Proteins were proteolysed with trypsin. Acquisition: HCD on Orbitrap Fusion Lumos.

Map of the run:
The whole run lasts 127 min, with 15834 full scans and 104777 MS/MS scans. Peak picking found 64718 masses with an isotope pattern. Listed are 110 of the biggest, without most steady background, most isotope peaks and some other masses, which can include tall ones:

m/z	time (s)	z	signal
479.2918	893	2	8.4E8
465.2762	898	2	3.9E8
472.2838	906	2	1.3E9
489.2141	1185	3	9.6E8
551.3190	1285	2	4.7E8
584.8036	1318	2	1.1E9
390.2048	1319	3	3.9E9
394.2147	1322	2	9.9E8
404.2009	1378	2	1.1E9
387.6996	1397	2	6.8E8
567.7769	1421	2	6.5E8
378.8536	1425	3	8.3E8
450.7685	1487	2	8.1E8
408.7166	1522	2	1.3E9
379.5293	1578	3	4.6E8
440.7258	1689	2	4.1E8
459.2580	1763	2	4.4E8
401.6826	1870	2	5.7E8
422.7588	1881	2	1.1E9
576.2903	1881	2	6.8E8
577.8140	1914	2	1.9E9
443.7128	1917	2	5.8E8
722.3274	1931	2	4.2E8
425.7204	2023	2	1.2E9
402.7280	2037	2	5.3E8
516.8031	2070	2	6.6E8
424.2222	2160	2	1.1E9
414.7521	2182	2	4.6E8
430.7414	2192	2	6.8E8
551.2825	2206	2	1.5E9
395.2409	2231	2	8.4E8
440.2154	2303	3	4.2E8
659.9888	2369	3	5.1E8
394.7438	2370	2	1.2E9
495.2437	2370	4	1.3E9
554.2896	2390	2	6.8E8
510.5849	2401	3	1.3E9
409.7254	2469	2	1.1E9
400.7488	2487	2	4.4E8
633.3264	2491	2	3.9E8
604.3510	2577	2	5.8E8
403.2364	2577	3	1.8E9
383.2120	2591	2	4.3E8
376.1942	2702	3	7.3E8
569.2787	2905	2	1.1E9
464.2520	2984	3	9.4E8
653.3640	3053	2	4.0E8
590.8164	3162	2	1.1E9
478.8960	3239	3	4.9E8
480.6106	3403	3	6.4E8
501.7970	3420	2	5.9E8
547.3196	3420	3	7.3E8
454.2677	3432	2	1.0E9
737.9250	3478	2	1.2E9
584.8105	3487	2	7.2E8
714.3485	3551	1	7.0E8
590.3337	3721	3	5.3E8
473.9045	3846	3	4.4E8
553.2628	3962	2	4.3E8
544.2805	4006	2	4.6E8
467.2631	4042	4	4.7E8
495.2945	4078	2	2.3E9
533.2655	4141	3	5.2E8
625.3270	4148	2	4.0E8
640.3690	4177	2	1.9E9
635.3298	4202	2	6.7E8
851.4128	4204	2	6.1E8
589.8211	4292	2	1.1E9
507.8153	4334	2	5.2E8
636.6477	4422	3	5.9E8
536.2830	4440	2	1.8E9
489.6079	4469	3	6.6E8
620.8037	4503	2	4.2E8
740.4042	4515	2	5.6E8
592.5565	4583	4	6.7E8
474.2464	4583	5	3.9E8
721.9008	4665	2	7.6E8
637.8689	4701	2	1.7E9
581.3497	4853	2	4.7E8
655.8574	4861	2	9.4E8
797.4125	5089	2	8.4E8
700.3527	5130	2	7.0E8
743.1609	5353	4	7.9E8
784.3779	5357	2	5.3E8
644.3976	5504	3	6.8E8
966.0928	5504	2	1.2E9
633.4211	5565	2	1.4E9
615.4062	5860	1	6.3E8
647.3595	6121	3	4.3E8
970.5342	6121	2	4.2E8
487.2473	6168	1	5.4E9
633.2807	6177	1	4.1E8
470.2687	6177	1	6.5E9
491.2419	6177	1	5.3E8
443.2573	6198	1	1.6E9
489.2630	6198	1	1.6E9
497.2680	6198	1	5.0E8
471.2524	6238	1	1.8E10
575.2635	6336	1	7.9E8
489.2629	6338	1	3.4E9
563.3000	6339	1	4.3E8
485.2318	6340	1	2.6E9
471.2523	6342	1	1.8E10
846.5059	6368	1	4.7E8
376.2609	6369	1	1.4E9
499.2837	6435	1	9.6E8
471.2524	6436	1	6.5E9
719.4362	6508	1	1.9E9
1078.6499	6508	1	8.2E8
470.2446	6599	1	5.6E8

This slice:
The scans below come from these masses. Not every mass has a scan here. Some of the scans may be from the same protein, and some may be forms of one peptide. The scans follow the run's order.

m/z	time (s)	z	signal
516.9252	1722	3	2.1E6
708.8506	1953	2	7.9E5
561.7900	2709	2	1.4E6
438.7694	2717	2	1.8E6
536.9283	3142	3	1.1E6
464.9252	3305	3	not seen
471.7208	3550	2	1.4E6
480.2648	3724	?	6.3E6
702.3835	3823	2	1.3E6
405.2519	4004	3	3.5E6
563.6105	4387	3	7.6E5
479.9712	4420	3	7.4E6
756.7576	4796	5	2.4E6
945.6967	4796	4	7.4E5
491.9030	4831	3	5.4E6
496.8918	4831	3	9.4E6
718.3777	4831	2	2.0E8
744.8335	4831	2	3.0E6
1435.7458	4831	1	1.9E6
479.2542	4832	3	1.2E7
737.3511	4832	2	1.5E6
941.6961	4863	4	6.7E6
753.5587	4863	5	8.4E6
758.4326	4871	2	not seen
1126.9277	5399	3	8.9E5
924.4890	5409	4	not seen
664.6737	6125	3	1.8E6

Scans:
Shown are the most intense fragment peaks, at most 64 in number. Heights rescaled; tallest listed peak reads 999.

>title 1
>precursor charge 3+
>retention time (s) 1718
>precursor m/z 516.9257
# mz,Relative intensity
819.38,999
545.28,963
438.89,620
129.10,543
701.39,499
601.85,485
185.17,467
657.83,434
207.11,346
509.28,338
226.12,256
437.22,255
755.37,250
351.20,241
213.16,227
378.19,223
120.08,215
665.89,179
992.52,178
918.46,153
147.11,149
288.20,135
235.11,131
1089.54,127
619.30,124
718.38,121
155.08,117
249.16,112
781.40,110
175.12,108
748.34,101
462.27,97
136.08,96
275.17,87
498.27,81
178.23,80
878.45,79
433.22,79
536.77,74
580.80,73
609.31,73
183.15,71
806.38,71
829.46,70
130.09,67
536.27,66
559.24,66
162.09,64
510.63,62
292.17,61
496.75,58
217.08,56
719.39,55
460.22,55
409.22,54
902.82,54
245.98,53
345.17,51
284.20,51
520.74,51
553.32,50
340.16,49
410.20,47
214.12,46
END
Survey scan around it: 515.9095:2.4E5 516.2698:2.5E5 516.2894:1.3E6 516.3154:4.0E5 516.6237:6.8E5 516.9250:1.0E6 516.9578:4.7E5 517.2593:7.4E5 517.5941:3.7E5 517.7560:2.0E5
Leading candidate: FSPGAPGGPGSQPHQK, probability 0.99
Peak labels: 147.11 is y1 +K, 275.17 is y2 +Q, 509.28 is y4 +PH, 781.40 is y7 +GSQ, 878.45 is y8 +P, 496.75 is y10^2 +GG, 1089.54 is y11 +P, 545.28 is y11^2, 580.80 is y12^2 +A, 609.31 is y13^2 +G, 657.83 is y14^2 +P, 438.89 is y14^3, 235.11 is b2 +FS, 460.22 is b5 +PGA, 129.10 is y1-18, 130.09 is y1-17, 918.46 is y9-17, 536.27 is y11-18^2, 536.77 is y11-17^2, 207.11 is a2, 226.12 is int(PGA), 437.22 is int(PGAPGG), 120.08 is imm F

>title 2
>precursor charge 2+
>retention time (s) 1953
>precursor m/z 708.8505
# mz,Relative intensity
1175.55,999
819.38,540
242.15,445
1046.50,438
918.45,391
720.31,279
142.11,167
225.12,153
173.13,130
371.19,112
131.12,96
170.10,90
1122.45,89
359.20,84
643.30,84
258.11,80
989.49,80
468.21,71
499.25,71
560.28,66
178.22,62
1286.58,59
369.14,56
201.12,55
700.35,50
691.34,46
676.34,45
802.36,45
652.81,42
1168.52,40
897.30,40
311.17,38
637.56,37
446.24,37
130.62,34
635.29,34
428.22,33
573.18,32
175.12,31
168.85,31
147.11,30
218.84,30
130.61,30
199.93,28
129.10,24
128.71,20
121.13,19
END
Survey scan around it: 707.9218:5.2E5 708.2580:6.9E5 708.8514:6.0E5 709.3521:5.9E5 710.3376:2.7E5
Leading candidate: LQEGAVVC[Carbamidomethyl]NSPSR, probability 0.99
Peak labels: 175.12 is y1 +R, 359.20 is y3 +PS, 446.24 is y4 +S, 560.28 is y5 +N, 720.31 is y6 +C[Carbamidomethyl], 819.38 is y7 +V, 918.45 is y8 +V, 989.49 is y9 +A, 1046.50 is y10 +G, 1175.55 is y11 +E, 242.15 is b2 +LQ, 371.19 is b3 +E, 428.22 is b4 +G, 499.25 is b5 +A, 802.36 is y7-17, 1286.58 is y12-17, 643.30 is y12-18^2, 225.12 is b2-17, 700.35 is parent-17^2, 258.11 is int(QE)

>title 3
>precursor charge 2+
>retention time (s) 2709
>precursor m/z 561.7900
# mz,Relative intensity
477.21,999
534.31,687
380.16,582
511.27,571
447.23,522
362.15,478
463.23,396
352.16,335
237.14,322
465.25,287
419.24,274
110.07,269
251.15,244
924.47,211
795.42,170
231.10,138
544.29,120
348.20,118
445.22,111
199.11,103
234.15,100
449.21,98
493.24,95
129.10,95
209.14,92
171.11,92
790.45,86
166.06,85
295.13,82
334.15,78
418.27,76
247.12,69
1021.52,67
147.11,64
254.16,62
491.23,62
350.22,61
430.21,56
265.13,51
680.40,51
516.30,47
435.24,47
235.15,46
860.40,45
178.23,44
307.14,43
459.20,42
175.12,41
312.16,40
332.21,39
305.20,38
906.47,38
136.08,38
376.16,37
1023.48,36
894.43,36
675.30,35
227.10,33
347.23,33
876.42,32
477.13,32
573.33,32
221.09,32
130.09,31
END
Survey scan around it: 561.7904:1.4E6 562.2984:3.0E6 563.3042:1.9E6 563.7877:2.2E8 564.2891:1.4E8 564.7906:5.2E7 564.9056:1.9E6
Leading candidate: TPEDYVALSK, probability 0.99
Peak labels: 147.11 is y1 +K, 234.15 is y2 +S, 347.23 is y3 +L, 418.27 is y4 +A, 680.40 is y6 +YV, 795.42 is y7 +D, 924.47 is y8 +E, 1021.52 is y9 +P, 511.27 is y9^2, 199.11 is b2 +TP, 129.10 is y1-18, 130.09 is y1-17, 906.47 is y8-18, 171.11 is a2, 136.08 is imm Y

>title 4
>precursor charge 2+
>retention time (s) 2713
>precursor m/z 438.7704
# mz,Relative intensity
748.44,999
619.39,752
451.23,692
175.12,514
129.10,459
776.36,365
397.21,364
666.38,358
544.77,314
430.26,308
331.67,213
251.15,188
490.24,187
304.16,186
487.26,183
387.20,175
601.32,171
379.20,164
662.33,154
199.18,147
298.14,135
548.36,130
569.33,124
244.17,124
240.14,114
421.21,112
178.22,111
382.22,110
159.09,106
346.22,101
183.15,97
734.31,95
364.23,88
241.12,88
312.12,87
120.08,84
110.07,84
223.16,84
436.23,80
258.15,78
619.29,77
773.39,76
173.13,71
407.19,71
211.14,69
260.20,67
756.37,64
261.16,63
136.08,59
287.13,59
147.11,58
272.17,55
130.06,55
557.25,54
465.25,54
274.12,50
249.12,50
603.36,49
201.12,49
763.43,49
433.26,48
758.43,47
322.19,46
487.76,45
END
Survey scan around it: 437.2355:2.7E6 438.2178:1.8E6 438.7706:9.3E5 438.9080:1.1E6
Leading candidate: KEAFLLR, probability 0.90
Peak labels: 175.12 is y1 +R, 548.36 is y4 +FLL, 619.39 is y5 +A, 748.44 is y6 +E, 258.15 is b2 +KE, 240.14 is b2-18, 241.12 is b2-17, 430.26 is parent-17^2, 120.08 is imm F

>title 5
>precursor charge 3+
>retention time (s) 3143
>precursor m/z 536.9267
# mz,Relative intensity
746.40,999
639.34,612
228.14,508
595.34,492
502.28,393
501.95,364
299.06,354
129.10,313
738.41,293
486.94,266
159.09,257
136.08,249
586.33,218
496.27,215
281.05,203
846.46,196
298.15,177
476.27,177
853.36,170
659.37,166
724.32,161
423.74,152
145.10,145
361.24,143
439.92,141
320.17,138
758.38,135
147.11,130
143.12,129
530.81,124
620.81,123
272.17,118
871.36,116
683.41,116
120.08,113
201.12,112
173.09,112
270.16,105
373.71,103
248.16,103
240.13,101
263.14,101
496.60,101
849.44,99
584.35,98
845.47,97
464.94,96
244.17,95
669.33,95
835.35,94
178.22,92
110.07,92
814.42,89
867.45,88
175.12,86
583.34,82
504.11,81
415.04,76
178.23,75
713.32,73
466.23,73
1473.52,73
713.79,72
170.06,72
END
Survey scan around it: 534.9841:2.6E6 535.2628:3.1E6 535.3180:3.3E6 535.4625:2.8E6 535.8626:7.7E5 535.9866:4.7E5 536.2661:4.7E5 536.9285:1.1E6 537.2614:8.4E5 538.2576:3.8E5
Leading candidate: EKEPEEEVYDLTK, probability 0.99
Peak labels: 147.11 is y1 +K, 248.16 is y2 +T, 361.24 is y3 +L, 476.27 is y4 +D, 639.34 is y5 +Y, 320.17 is y5^2, 738.41 is y6 +V, 867.45 is y7 +E, 871.36 is b7, 129.10 is y1-18, 849.44 is y7-18, 240.13 is b2-18, 466.23 is b4-18, 724.32 is b6-18, 853.36 is b7-18, 136.08 is imm Y

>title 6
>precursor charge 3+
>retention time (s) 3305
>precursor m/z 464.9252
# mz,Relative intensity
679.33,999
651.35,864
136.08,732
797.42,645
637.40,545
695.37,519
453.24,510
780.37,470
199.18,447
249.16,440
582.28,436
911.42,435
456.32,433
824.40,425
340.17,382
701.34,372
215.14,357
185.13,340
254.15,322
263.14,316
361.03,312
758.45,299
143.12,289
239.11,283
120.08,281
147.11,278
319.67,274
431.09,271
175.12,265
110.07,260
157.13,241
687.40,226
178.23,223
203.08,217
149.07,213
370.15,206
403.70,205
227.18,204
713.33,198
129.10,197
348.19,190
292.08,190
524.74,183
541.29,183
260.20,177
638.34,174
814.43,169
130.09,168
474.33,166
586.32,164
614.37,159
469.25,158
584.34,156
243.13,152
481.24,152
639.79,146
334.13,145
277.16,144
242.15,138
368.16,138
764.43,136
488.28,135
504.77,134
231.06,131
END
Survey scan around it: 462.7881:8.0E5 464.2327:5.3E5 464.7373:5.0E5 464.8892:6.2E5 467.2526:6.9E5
Leading candidate: GTLLALEGPGATHR, probability 0.99
Peak labels: 175.12 is y1 +R, 541.29 is y5, 638.34 is y6 +P, 319.67 is y6^2, 695.37 is y7 +G, 348.19 is y7^2, 824.40 is y8 +E, 469.25 is y9^2 +L, 504.77 is y10^2 +A, 403.70 is y8-18^2, 254.15 is b3-18, 110.07 is imm H
Probably co-isolated: LETHMTPEMFR, 3+, precursor 464.56. Ions: 243.13 is b2, 481.24 is b4, 679.33 is y5, 780.37 is y6, 911.42 is y7

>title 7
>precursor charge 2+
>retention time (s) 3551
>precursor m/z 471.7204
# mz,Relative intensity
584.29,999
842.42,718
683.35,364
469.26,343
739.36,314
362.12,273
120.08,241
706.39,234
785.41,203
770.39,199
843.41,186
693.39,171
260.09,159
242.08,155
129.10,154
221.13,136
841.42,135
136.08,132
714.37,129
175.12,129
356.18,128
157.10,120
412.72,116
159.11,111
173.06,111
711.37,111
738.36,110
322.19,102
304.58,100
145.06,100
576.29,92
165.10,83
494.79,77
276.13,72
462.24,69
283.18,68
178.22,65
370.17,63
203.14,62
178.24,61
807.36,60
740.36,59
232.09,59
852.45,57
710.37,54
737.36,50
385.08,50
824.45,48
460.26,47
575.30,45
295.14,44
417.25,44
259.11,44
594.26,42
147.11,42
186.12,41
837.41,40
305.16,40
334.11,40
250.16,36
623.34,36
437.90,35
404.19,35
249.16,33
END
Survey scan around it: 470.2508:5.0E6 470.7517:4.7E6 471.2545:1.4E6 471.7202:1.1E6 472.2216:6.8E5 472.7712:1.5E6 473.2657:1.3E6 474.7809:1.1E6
Leading candidate: DGSVDFFR, probability 0.99
Peak labels: 175.12 is y1 +R, 322.19 is y2 +F, 469.26 is y3 +F, 584.29 is y4 +D, 683.35 is y5 +V, 770.39 is y6 +S, 173.06 is b2 +DG, 260.09 is b3 +S, 305.16 is y2-17, 242.08 is b3-18, 145.06 is a2, 232.09 is a3, 120.08 is imm F

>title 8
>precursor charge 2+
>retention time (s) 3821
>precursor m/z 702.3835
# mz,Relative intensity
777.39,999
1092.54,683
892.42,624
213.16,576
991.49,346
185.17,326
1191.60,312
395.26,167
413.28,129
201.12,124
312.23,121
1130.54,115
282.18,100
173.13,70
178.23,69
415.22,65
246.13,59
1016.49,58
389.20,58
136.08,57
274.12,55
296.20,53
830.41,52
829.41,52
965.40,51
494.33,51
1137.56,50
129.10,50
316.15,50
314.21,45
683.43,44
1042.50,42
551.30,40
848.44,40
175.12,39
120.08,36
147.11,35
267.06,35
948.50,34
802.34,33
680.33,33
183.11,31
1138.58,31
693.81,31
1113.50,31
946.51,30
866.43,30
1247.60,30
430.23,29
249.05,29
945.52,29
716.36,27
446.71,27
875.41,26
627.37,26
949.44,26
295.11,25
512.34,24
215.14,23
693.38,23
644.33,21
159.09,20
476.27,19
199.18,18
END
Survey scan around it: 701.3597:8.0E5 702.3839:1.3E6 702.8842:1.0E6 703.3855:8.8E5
Leading candidate: VLVTVDPEFQTR, probability 0.99
Peak labels: 175.12 is y1 +R, 551.30 is y4 +FQT, 777.39 is y6 +PE, 389.20 is y6^2, 892.42 is y7 +D, 446.71 is y7^2, 991.49 is y8 +V, 1092.54 is y9 +T, 1191.60 is y10 +V, 213.16 is b2 +VL, 312.23 is b3 +V, 413.28 is b4 +T, 512.34 is b5 +V, 627.37 is b6 +D, 644.33 is y11-17^2, 395.26 is b4-18, 494.33 is b5-18, 185.17 is a2, 693.38 is parent-18^2, 173.13 is int(VT-28), 183.11 is int(VT-18), 201.12 is int(VT), 296.20 is int(LVT-18), 314.21 is int(LVT), 316.15 is int(TVD), 415.22 is int(VTVD), 120.08 is imm F

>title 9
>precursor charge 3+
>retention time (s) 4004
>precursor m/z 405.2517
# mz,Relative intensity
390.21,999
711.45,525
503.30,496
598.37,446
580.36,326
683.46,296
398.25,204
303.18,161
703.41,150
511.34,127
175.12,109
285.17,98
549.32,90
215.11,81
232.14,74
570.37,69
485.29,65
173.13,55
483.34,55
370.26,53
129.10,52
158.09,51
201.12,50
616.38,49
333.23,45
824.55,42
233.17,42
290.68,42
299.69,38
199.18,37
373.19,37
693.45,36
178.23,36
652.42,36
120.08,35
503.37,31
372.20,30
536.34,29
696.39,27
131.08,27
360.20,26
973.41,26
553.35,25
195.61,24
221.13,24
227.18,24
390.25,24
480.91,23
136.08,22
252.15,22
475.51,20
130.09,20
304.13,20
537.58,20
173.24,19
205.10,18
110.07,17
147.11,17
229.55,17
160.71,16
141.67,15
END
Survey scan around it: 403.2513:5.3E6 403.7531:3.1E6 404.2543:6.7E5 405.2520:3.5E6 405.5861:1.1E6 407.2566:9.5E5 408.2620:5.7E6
Leading candidate: RQLLSLLSAGR, probability 0.99
Peak labels: 175.12 is y1 +R, 232.14 is y2 +G, 303.18 is y3 +A, 390.21 is y4 +S, 195.61 is y4^2, 503.30 is y5 +L, 252.15 is y5^2, 616.38 is y6 +L, 703.41 is y7 +S, 285.17 is b2 +RQ, 398.25 is b3 +L, 511.34 is b4 +L, 598.37 is b5 +S, 299.69 is b5^2, 711.45 is b6 +L, 158.09 is y1-17, 215.11 is y2-17, 372.20 is y4-18, 373.19 is y4-17, 485.29 is y5-18, 580.36 is b5-18, 290.68 is b5-18^2, 693.45 is b6-18, 370.26 is a3, 483.34 is a4, 570.37 is a5, 683.46 is a6, 173.13 is int(LS-28), 199.18 is int(LL-28), 201.12 is int(LS), 227.18 is int(LL)

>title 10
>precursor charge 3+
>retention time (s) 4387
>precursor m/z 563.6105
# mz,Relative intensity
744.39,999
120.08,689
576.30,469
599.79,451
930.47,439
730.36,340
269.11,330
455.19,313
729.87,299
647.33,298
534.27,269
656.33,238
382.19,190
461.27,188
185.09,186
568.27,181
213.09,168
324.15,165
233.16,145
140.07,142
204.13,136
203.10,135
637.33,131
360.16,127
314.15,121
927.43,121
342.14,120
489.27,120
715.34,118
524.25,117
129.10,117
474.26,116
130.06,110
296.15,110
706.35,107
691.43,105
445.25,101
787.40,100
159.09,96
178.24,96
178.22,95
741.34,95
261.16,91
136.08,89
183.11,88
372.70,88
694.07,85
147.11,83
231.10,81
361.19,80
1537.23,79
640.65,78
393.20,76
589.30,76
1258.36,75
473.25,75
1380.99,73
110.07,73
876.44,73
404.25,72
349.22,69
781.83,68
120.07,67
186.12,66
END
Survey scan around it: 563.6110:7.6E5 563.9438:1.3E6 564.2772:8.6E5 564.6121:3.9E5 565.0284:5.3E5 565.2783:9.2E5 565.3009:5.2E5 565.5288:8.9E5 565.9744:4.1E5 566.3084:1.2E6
Leading candidate: ETFLMHWPAN[Deamidated]GTVGK, probability 0.99
Peak labels: 147.11 is y1 +K, 204.13 is y2 +G, 404.25 is y4 +TV, 461.27 is y5 +G, 576.30 is y6 +N[Deamidated], 647.33 is y7 +A, 744.39 is y8 +P, 372.70 is y8^2, 930.47 is y9 +W, 534.27 is y10^2 +H, 599.79 is y11^2 +M, 656.33 is y12^2 +L, 729.87 is y13^2 +F, 231.10 is b2 +ET, 129.10 is y1-18, 186.12 is y2-18, 213.09 is b2-18, 360.16 is b3-18, 473.25 is b4-18, 741.34 is b6-18, 927.43 is b7-18, 203.10 is a2, 233.16 is int(FL-28), 261.16 is int(FL), 269.11 is int(MH), 296.15 is int(HW-28), 324.15 is int(HW), 382.19 is int(LMH), 455.19 is int(MHW), 568.27 is int(LMHW), 110.07 is imm H, 120.08 is imm F, 159.09 is imm W

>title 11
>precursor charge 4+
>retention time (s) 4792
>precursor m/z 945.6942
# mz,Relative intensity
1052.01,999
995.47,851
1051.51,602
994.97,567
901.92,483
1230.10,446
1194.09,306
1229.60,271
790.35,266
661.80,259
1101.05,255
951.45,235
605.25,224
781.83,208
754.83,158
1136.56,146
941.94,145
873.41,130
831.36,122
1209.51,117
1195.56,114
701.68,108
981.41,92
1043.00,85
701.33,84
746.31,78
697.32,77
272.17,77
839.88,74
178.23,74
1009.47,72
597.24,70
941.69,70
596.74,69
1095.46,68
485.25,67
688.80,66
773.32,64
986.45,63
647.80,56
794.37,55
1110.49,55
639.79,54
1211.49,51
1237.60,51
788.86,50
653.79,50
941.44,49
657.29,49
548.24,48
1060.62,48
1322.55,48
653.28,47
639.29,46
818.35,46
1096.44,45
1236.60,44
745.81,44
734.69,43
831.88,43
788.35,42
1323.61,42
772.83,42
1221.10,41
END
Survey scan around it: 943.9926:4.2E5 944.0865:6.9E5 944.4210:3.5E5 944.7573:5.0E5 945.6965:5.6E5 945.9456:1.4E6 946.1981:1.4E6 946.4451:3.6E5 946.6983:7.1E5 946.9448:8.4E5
Leading candidate: GM[Oxidation]VRDENYNNLADAVISVGGINHDVTSGAHGDYFR, probability 0.99
Peak labels: 485.25 is y3 +YFR, 657.29 is y5 +GD, 794.37 is y6 +H, 1009.47 is y9 +SGA, 1110.49 is y10 +T, 788.35 is y14^2, 873.41 is y16^2 +GI, 901.92 is y17^2 +G, 951.45 is y18^2 +V, 994.97 is y19^2 +S, 1051.51 is y20^2 +I, 701.33 is y20^3, 1101.05 is y21^2 +V, 1136.56 is y22^2 +A, 1194.09 is y23^2 +D, 1229.60 is y24^2 +A, 818.35 is b7, 981.41 is b8 +Y, 1095.46 is b9 +N, 548.24 is b9^2, 1209.51 is b10 +N, 605.25 is b10^2, 661.80 is b11^2 +L, 697.32 is b12^2 +A, 754.83 is b13^2 +D, 790.35 is b14^2 +A, 839.88 is b15^2 +V, 639.29 is y5-18, 653.79 is y12-18^2, 986.45 is y19-17^2, 1043.00 is y20-17^2, 1221.10 is y24-17^2, 596.74 is b10-17^2, 653.28 is b11-17^2, 688.80 is b12-17^2, 745.81 is b13-18^2, 746.31 is b13-17^2, 781.83 is b14-17^2, 831.36 is b15-17^2, 941.44 is parent-17^4, 597.24 is b10-17^2 13C, 788.86 is y14^2 13C, 941.69 is parent-17^4 13C, 941.94 is parent-17^4 13C2, 995.47 is y19^2 13C, 1052.01 is y20^2 13C, 1230.10 is y24^2 13C

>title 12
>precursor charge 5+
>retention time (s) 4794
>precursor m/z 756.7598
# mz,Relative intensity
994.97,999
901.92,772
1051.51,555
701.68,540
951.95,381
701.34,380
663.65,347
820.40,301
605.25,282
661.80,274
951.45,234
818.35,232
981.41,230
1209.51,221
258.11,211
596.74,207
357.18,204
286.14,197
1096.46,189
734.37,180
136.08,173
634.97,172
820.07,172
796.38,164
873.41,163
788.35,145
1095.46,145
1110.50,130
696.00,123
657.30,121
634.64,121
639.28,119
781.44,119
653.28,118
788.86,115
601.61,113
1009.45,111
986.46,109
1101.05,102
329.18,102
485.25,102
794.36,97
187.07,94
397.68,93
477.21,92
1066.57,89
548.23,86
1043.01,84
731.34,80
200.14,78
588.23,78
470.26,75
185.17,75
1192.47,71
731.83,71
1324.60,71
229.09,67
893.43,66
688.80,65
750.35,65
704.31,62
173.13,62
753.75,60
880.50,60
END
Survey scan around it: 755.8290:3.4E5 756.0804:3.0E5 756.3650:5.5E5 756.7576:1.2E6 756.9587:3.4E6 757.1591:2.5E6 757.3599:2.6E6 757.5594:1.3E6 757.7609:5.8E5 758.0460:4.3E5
Same neutral mass as scan 11, in a different charge state and at about the same time. The peaks in common include scan 11's y14^2, y16^2, y17^2, y18^2, y19^2, y20^2, y20^3 and y21^2.
Leading candidate: GM[Oxidation]VRDENYNNLADAVISVGGINHDVTSGAHGDYFR, probability 0.99
Peak labels: 485.25 is y3 +YFR, 657.30 is y5 +GD, 794.36 is y6 +H, 397.68 is y6^2, 1009.45 is y9 +SGA, 1110.50 is y10 +T, 1324.60 is y12 +DV, 731.34 is y13^2 +H, 788.35 is y14^2 +N, 873.41 is y16^2 +GI, 901.92 is y17^2 +G, 601.61 is y17^3, 951.45 is y18^2 +V, 634.64 is y18^3, 994.97 is y19^2 +S, 663.65 is y19^3, 1051.51 is y20^2 +I, 701.34 is y20^3, 1101.05 is y21^2 +V, 734.37 is y21^3, 796.38 is y23^3 +DA, 820.07 is y24^3 +A, 704.31 is b6, 818.35 is b7 +N, 981.41 is b8 +Y, 1095.46 is b9 +N, 548.23 is b9^2, 1209.51 is b10 +N, 605.25 is b10^2, 661.80 is b11^2 +L, 639.28 is y5-18, 986.46 is y19-17^2, 1043.01 is y20-17^2, 1192.47 is b10-17, 596.74 is b10-17^2, 653.28 is b11-17^2, 688.80 is b12-17^2, 187.07 is int(AD), 229.09 is int(NN), 258.11 is int(ADA), 286.14 is int(DAV), 357.18 is int(ADAV), 136.08 is imm Y, 634.97 is y18^3 13C, 701.68 is y20^3 13C, 820.40 is y24^3 13C, 951.95 is y18^2 13C, 1096.46 is b9 13C

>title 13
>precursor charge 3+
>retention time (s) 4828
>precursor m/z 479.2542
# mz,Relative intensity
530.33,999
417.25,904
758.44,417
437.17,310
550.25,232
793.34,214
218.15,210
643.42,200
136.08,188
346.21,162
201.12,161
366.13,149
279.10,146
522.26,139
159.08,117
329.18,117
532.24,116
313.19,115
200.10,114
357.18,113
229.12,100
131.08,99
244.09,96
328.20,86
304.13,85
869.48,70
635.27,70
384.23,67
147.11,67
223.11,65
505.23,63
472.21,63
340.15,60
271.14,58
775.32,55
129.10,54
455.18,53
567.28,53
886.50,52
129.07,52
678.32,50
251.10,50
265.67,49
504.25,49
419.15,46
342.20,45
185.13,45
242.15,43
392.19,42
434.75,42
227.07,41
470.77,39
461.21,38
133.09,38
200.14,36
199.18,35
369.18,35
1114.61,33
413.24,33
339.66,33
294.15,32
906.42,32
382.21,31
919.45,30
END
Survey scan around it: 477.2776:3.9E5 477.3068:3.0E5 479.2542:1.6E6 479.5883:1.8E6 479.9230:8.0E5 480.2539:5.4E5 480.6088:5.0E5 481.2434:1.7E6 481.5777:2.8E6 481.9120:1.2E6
Leading candidate: ASYDLQDLLAQAK, probability 0.99
Peak labels: 147.11 is y1 +K, 218.15 is y2 +A, 346.21 is y3 +Q, 417.25 is y4 +A, 530.33 is y5 +L, 265.67 is y5^2, 643.42 is y6 +L, 758.44 is y7 +D, 886.50 is y8 +Q, 1114.61 is y10 +DL, 159.08 is b2 +AS, 437.17 is b4 +YD, 550.25 is b5 +L, 678.32 is b6 +Q, 793.34 is b7 +D, 906.42 is b8 +L, 129.10 is y1-18, 200.14 is y2-18, 201.12 is y2-17, 328.20 is y3-18, 329.18 is y3-17, 869.48 is y8-17, 434.75 is y8-18^2, 304.13 is b3-18, 419.15 is b4-18, 532.24 is b5-18, 775.32 is b7-18, 131.08 is a2, 294.15 is a3, 522.26 is a5, 185.13 is int(LA), 200.10 is int(AQ), 223.11 is int(SY-28), 229.12 is int(DL), 242.15 is int(LQ), 244.09 is int(QD), 251.10 is int(SY), 271.14 is int(AQA), 279.10 is int(YD), 313.19 is int(LAQ), 342.20 is int(DLL), 357.18 is int(DLQ), 366.13 is int(SYD), 384.23 is int(LAQA), 413.24 is int(DLLA), 472.21 is int(DLQD), 136.08 is imm Y

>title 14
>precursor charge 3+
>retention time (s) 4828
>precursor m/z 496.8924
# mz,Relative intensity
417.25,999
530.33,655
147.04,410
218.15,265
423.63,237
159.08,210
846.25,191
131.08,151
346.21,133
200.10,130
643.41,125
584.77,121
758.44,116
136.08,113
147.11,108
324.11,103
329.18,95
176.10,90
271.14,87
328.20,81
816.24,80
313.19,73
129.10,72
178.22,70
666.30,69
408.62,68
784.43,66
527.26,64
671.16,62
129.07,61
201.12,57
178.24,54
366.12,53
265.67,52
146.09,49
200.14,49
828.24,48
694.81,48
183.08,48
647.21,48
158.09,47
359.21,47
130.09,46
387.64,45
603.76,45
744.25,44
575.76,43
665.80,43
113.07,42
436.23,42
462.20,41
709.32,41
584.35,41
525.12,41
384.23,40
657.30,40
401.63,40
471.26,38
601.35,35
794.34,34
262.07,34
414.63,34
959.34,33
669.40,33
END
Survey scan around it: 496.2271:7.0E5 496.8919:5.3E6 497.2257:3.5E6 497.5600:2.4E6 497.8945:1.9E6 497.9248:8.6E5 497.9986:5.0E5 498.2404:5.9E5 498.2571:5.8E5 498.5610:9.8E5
Compared with scan 13, this peptide measures about 52.91 Da heavier. Shared peaks include that scan's y1, y2, y3, y4, y5, y5^2, y6 and y7. Moved by the same mass: that scan's b7 to 846.25, b8 to 959.34.
Leading candidate: ASYDLQDLLAQAK with an iron(III) ion in place of three protons (+52.911 Da) (unlocalised), probability 0.90
Peak labels: 147.11 is y1 +K, 218.15 is y2 +A, 346.21 is y3 +Q, 417.25 is y4 +A, 530.33 is y5 +L, 265.67 is y5^2, 643.41 is y6 +L, 758.44 is y7 +D, 665.80 is y11^2, 709.32 is y12^2 +S, 159.08 is b2 +AS, 846.25 is b7, 959.34 is b8 +L, 129.10 is y1-18, 130.09 is y1-17, 200.14 is y2-18, 201.12 is y2-17, 328.20 is y3-18, 329.18 is y3-17, 828.24 is b7-18, 131.08 is a2, 200.10 is int(AQ), 271.14 is int(AQA), 313.19 is int(LAQ), 384.23 is int(LAQA), 525.12 is int(D[Cation:Fe]LQD), 136.08 is imm Y, 666.30 is y11^2 13C

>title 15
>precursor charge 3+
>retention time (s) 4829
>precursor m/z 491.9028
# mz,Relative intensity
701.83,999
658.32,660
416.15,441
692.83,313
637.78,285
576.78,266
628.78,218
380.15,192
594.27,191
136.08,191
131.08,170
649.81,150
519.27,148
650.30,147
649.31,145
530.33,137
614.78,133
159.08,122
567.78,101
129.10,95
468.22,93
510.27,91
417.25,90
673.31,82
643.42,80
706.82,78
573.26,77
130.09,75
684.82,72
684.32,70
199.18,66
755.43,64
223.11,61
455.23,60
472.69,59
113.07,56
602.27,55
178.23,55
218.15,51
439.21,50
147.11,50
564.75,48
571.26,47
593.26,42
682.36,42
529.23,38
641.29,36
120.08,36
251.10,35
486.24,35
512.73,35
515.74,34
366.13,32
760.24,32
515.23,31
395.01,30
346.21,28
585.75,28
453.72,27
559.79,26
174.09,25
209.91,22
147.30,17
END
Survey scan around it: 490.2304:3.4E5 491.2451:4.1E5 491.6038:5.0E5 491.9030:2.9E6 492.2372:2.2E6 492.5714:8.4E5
Relative to scan 13, the neutral mass is about 37.95 Da heavier. Shared peaks include that scan's b2, y1, y2, y3, y4, y5 and y6.
Leading candidate: ASYDLQDLLAQAK plus a calcium ion in place of two protons (+37.947 Da), site not determined, probability 0.90
Peak labels: 147.11 is y1 +K, 218.15 is y2 +A, 346.21 is y3 +Q, 417.25 is y4 +A, 530.33 is y5 +L, 643.42 is y6 +L, 519.27 is y9^2 +LQD[Cation:Ca], 576.78 is y10^2 +D, 658.32 is y11^2 +Y, 439.21 is y11^3, 701.83 is y12^2 +S, 468.22 is y12^3, 159.08 is b2 +AS, 129.10 is y1-18, 130.09 is y1-17, 453.72 is y8-18^2, 510.27 is y9-18^2, 567.78 is y10-18^2, 649.31 is y11-18^2, 649.81 is y11-17^2, 692.83 is y12-18^2, 131.08 is a2, 223.11 is int(SY-28), 251.10 is int(SY), 366.13 is int(SYD), 136.08 is imm Y

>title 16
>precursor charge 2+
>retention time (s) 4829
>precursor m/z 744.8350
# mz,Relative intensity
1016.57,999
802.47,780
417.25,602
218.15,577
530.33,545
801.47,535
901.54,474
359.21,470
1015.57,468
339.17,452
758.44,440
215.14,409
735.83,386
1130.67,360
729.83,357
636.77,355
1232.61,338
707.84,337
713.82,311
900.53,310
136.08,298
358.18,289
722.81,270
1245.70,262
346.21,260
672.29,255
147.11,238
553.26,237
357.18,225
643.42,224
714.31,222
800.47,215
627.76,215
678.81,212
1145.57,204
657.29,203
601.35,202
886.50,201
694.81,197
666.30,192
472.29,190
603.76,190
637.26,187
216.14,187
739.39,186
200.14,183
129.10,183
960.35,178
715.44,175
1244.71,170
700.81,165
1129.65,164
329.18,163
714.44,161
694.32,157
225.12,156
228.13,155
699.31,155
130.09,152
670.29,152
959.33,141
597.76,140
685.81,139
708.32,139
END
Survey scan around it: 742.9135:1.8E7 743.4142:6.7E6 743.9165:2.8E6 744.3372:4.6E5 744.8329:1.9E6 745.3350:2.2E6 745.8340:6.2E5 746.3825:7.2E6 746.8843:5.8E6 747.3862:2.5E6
Same neutral mass as scan 14, at another charge and at about the same time. The peaks in common include that scan's b8, y1, y2, y3, y4, y5, y6 and y7.
Leading candidate: ASYDLQDLLAQAK + an iron(III) ion in place of three protons (+52.911 Da) (site open), probability 0.90
Peak labels: 147.11 is y1 +K, 218.15 is y2 +A, 346.21 is y3 +Q, 417.25 is y4 +A, 530.33 is y5 +L, 643.42 is y6 +L, 758.44 is y7 +D, 886.50 is y8 +Q, 959.33 is b8, 129.10 is y1-18, 130.09 is y1-17, 200.14 is y2-18, 329.18 is y3-17, 657.29 is y11-17^2, 700.81 is y12-17^2, 735.83 is parent-18^2, 357.18 is int(LQD), 136.08 is imm Y

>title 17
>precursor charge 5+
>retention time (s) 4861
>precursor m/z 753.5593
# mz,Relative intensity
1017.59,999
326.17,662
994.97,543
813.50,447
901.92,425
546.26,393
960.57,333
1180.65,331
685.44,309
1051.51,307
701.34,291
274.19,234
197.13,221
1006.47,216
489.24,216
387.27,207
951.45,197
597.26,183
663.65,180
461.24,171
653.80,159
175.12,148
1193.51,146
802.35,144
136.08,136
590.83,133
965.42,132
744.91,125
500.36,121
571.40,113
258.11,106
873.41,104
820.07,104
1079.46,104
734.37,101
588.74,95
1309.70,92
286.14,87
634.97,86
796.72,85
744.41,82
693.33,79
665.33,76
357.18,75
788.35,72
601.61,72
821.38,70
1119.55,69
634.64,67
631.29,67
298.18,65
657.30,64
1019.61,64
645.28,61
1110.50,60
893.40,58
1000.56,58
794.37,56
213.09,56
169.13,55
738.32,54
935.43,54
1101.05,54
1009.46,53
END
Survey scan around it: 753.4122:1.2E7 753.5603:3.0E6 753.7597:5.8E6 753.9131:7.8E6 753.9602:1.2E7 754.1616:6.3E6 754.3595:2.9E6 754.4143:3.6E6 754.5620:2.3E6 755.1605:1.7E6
Compared with scan 11, this peptide measures about 15.99 Da lighter. Recurring here: that scan's y14^2, y16^2, y17^2, y18^2, y19^2, y20^2, y20^3 and y21^2. Moved by the same mass, divided by the ion's charge: scan 11's b7 to 802.35, b8 to 965.42, b9 to 1079.46, b10 to 1193.51, b10^2 to 597.26.
Leading candidate: GMVRDENYNNLADAVISVGGINHDVTSGAHGDYFR, probability 0.99
Peak labels: 175.12 is y1 +R, 657.30 is y5, 1009.46 is y9, 1110.50 is y10 +T, 788.35 is y14^2, 873.41 is y16^2 +GI, 901.92 is y17^2 +G, 601.61 is y17^3, 951.45 is y18^2 +V, 634.64 is y18^3, 994.97 is y19^2 +S, 663.65 is y19^3, 1051.51 is y20^2 +I, 701.34 is y20^3, 1101.05 is y21^2 +V, 734.37 is y21^3, 820.07 is y24^3 +ADA, 802.35 is b7, 965.42 is b8 +Y, 1079.46 is b9 +N, 1193.51 is b10 +N, 597.26 is b10^2, 653.80 is b11^2 +L, 893.40 is y17-17^2, 588.74 is b10-17^2, 645.28 is b11-17^2, 738.32 is b13-17^2, 258.11 is int(ADA), 286.14 is int(DAV), 357.18 is int(ADAV), 136.08 is imm Y, 634.97 is y18^3 13C

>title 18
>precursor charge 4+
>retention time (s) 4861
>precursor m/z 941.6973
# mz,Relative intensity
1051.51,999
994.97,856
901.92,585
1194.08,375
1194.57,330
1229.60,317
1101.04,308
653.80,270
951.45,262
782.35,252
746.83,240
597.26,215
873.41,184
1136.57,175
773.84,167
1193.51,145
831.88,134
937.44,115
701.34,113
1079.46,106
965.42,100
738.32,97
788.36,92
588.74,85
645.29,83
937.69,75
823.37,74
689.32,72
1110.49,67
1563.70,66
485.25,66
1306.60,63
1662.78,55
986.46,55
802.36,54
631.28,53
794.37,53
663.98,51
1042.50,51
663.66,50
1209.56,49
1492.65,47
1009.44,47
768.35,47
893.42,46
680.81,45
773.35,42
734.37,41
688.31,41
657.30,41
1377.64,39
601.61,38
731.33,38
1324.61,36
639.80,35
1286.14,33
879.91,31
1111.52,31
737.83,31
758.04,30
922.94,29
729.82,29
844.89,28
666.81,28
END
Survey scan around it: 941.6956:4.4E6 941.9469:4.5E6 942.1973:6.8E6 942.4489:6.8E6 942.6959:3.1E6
The same neutral mass as scan 17, in a different charge state and at about the same time. Recurring here: scan 17's y17^3, y18^2, y19^2, y19^3, y20^2, y20^3, y21^2 and y21^3.
Leading candidate: GMVRDENYNNLADAVISVGGINHDVTSGAHGDYFR, probability 0.99
Peak labels: 485.25 is y3 +YFR, 657.30 is y5 +GD, 794.37 is y6 +H, 1009.44 is y9 +SGA, 1110.49 is y10 +T, 1209.56 is y11 +V, 1324.61 is y12 +D, 731.33 is y13^2 +H, 788.36 is y14^2 +N, 844.89 is y15^2 +I, 873.41 is y16^2 +G, 901.92 is y17^2 +G, 601.61 is y17^3, 951.45 is y18^2 +V, 994.97 is y19^2 +S, 663.66 is y19^3, 1051.51 is y20^2 +I, 701.34 is y20^3, 1101.04 is y21^2 +V, 734.37 is y21^3, 1136.57 is y22^2 +A, 758.04 is y22^3, 1194.08 is y23^2 +D, 1229.60 is y24^2 +A, 1286.14 is y25^2 +L, 688.31 is b6, 802.36 is b7 +N, 965.42 is b8 +Y, 1079.46 is b9 +N, 1193.51 is b10 +N, 597.26 is b10^2, 1306.60 is b11 +L, 653.80 is b11^2, 1377.64 is b12 +A, 689.32 is b12^2, 1492.65 is b13 +D, 746.83 is b13^2, 1563.70 is b14 +A, 782.35 is b14^2, 1662.78 is b15 +V, 831.88 is b15^2, 986.46 is y19-17^2, 1042.50 is y20-18^2, 588.74 is b10-17^2, 645.29 is b11-17^2, 680.81 is b12-17^2, 737.83 is b13-18^2, 738.32 is b13-17^2, 773.35 is b14-18^2, 773.84 is b14-17^2, 823.37 is b15-17^2, 879.91 is b16-17^2, 922.94 is b17-18^2, 937.44 is parent-17^4, 937.69 is parent-17^4 13C

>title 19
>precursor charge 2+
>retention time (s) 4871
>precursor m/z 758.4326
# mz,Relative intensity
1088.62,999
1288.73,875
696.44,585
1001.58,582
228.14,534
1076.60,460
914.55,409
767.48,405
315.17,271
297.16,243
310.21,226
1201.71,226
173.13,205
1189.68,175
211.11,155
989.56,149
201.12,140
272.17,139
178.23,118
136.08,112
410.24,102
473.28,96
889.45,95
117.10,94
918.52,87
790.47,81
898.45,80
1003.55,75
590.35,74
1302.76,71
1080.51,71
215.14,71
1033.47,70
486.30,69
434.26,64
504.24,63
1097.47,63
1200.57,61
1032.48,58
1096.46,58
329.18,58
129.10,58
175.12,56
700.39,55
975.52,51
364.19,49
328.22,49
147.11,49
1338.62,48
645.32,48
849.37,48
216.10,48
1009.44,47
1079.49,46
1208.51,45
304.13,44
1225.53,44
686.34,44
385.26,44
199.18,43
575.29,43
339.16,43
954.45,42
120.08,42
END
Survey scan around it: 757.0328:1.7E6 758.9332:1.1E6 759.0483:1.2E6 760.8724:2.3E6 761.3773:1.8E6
Leading candidate: VQSLSSFAPITLPR, probability 0.99
Peak labels: 175.12 is y1 +R, 272.17 is y2 +P, 385.26 is y3 +L, 486.30 is y4 +T, 696.44 is y6 +PI, 767.48 is y7 +A, 914.55 is y8 +F, 1001.58 is y9 +S, 1088.62 is y10 +S, 1201.71 is y11 +L, 1288.73 is y12 +S, 228.14 is b2 +VQ, 315.17 is b3 +S, 700.39 is y13-17^2, 211.11 is b2-17, 297.16 is b3-18, 410.24 is b4-18, 173.13 is int(SL-28), 201.12 is int(SL), 215.14 is int(IT), 216.10 is int(QS), 310.21 is int(ITL-18), 328.22 is int(ITL), 329.18 is int(QSL), 120.08 is imm F

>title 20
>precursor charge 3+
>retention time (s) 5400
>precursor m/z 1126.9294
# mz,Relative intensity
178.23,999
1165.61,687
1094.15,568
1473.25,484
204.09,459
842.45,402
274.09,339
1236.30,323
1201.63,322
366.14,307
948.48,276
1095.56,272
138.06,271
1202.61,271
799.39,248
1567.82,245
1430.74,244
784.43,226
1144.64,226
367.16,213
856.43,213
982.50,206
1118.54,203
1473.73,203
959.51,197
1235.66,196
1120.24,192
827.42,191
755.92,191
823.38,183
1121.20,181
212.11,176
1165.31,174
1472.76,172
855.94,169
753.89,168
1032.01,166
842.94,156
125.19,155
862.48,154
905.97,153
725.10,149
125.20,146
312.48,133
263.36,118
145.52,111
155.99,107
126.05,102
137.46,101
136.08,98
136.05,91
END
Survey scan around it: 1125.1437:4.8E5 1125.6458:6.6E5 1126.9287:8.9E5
Leading candidate: KNPREDYLDIYVFGVGPLVNQENINALASK picked at isotope +2, probability 0.85 or something unlisted, probability 0.15
Peak labels: 959.51 is y9, 1201.63 is y11 +NQ, 755.92 is y14^2 +PLV, 1567.82 is y15 +G, 784.43 is y15^2, 862.48 is y17^2 +GV, 753.89 is b12^2, 827.42 is b13^2 +F, 855.94 is b14^2 +G, 982.50 is b17^2 +VGP, 1120.24 is parent-18^3, 136.08 is imm Y

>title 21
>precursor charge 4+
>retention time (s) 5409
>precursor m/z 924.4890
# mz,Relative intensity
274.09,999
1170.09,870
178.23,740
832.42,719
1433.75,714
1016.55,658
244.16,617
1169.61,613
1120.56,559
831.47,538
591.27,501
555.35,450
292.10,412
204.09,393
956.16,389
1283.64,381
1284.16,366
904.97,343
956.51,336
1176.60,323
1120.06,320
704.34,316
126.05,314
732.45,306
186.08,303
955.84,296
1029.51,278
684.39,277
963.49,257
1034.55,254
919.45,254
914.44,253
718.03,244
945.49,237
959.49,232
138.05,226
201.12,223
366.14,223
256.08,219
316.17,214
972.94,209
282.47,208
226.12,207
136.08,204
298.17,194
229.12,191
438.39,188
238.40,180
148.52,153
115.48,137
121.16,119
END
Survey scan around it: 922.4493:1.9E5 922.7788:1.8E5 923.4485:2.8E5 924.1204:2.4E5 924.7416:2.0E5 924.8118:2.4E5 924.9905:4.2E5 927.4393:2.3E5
Leading candidate: LVQFQAPHLAGPHLGLESGN[Deamidated]GGGVIDLNAFEPTLPK, probability 0.80 or something unlisted, probability 0.20
Peak labels: 244.16 is y2 +PK, 555.35 is y5 +PTL, 684.39 is y6 +E, 831.47 is y7 +F, 1016.55 is y9 +NA, 1034.55 is b20^2, 1120.06 is b23^2 +GGG, 1169.61 is b24^2 +V, 1283.64 is b26^2 +ID, 226.12 is int(AGP), 1120.56 is b23^2 13C

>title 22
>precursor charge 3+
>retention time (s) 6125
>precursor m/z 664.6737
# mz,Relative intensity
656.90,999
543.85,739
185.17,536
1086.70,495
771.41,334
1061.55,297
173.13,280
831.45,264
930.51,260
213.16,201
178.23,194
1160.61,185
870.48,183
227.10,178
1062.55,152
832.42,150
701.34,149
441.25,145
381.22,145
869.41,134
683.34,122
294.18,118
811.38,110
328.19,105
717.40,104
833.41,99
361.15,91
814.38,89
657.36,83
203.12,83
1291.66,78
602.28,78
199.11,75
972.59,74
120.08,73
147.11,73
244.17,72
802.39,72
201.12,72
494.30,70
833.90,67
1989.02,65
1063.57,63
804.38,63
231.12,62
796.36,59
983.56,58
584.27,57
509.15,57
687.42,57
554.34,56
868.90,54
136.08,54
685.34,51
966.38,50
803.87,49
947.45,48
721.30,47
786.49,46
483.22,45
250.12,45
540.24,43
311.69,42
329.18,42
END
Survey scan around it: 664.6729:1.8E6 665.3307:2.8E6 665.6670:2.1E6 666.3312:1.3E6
Leading candidate: SLDGTQVMVMVNYIFFK, probability 0.99
Peak labels: 147.11 is y1 +K, 294.18 is y2 +F, 441.25 is y3 +F, 554.34 is y4 +I, 717.40 is y5 +Y, 831.45 is y6 +N, 930.51 is y7 +V, 1061.55 is y8 +M, 1160.61 is y9 +V, 1291.66 is y10 +M, 201.12 is b2 +SL, 602.28 is b6, 701.34 is b7 +V, 584.27 is b6-18, 683.34 is b7-18, 814.38 is b8-18, 173.13 is a2, 329.18 is int(TQV), 120.08 is imm F, 136.08 is imm Y

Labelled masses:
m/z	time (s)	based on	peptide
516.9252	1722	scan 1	FSPGAPGGPGSQPHQK
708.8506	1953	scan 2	LQEGAVVC[Carbamidomethyl]NSPSR
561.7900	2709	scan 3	TPEDYVALSK
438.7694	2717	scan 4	KEAFLLR
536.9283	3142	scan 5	EKEPEEEVYDLTK
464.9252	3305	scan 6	GTLLALEGPGATHR
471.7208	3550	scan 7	DGSVDFFR
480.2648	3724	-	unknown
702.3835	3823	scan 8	VLVTVDPEFQTR
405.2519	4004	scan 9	RQLLSLLSAGR
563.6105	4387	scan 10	ETFLMHWPAN[Deamidated]GTVGK
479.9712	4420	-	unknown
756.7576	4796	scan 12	GM[Oxidation]VRDENYNNLADAVISVGGINHDVTSGAHGDYFR
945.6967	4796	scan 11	GM[Oxidation]VRDENYNNLADAVISVGGINHDVTSGAHGDYFR
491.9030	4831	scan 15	ASYDLQDLLAQAK, carrying a calcium ion in place of two protons (+37.947 Da) at an undetermined site
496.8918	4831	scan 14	ASYDLQDLLAQAK with an iron(III) ion in place of three protons (+52.911 Da) (unlocalised)
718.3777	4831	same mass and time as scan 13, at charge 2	ASYDLQDLLAQAK
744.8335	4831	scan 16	ASYDLQDLLAQAK and an iron(III) ion in place of three protons (+52.911 Da), position not fixed by the fragments
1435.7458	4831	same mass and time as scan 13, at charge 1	ASYDLQDLLAQAK
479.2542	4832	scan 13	ASYDLQDLLAQAK
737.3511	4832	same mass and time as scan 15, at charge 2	ASYDLQDLLAQAK and a calcium ion in place of two protons (+37.947 Da), position not fixed by the fragments
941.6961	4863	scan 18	GMVRDENYNNLADAVISVGGINHDVTSGAHGDYFR
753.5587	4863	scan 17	GMVRDENYNNLADAVISVGGINHDVTSGAHGDYFR
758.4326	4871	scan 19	VQSLSSFAPITLPR
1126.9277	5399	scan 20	KNPREDYLDIYVFGVGPLVNQENINALASK picked at isotope +2
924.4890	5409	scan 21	LVQFQAPHLAGPHLGLESGN[Deamidated]GGGVIDLNAFEPTLPK (uncertain)
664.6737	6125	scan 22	SLDGTQVMVMVNYIFFK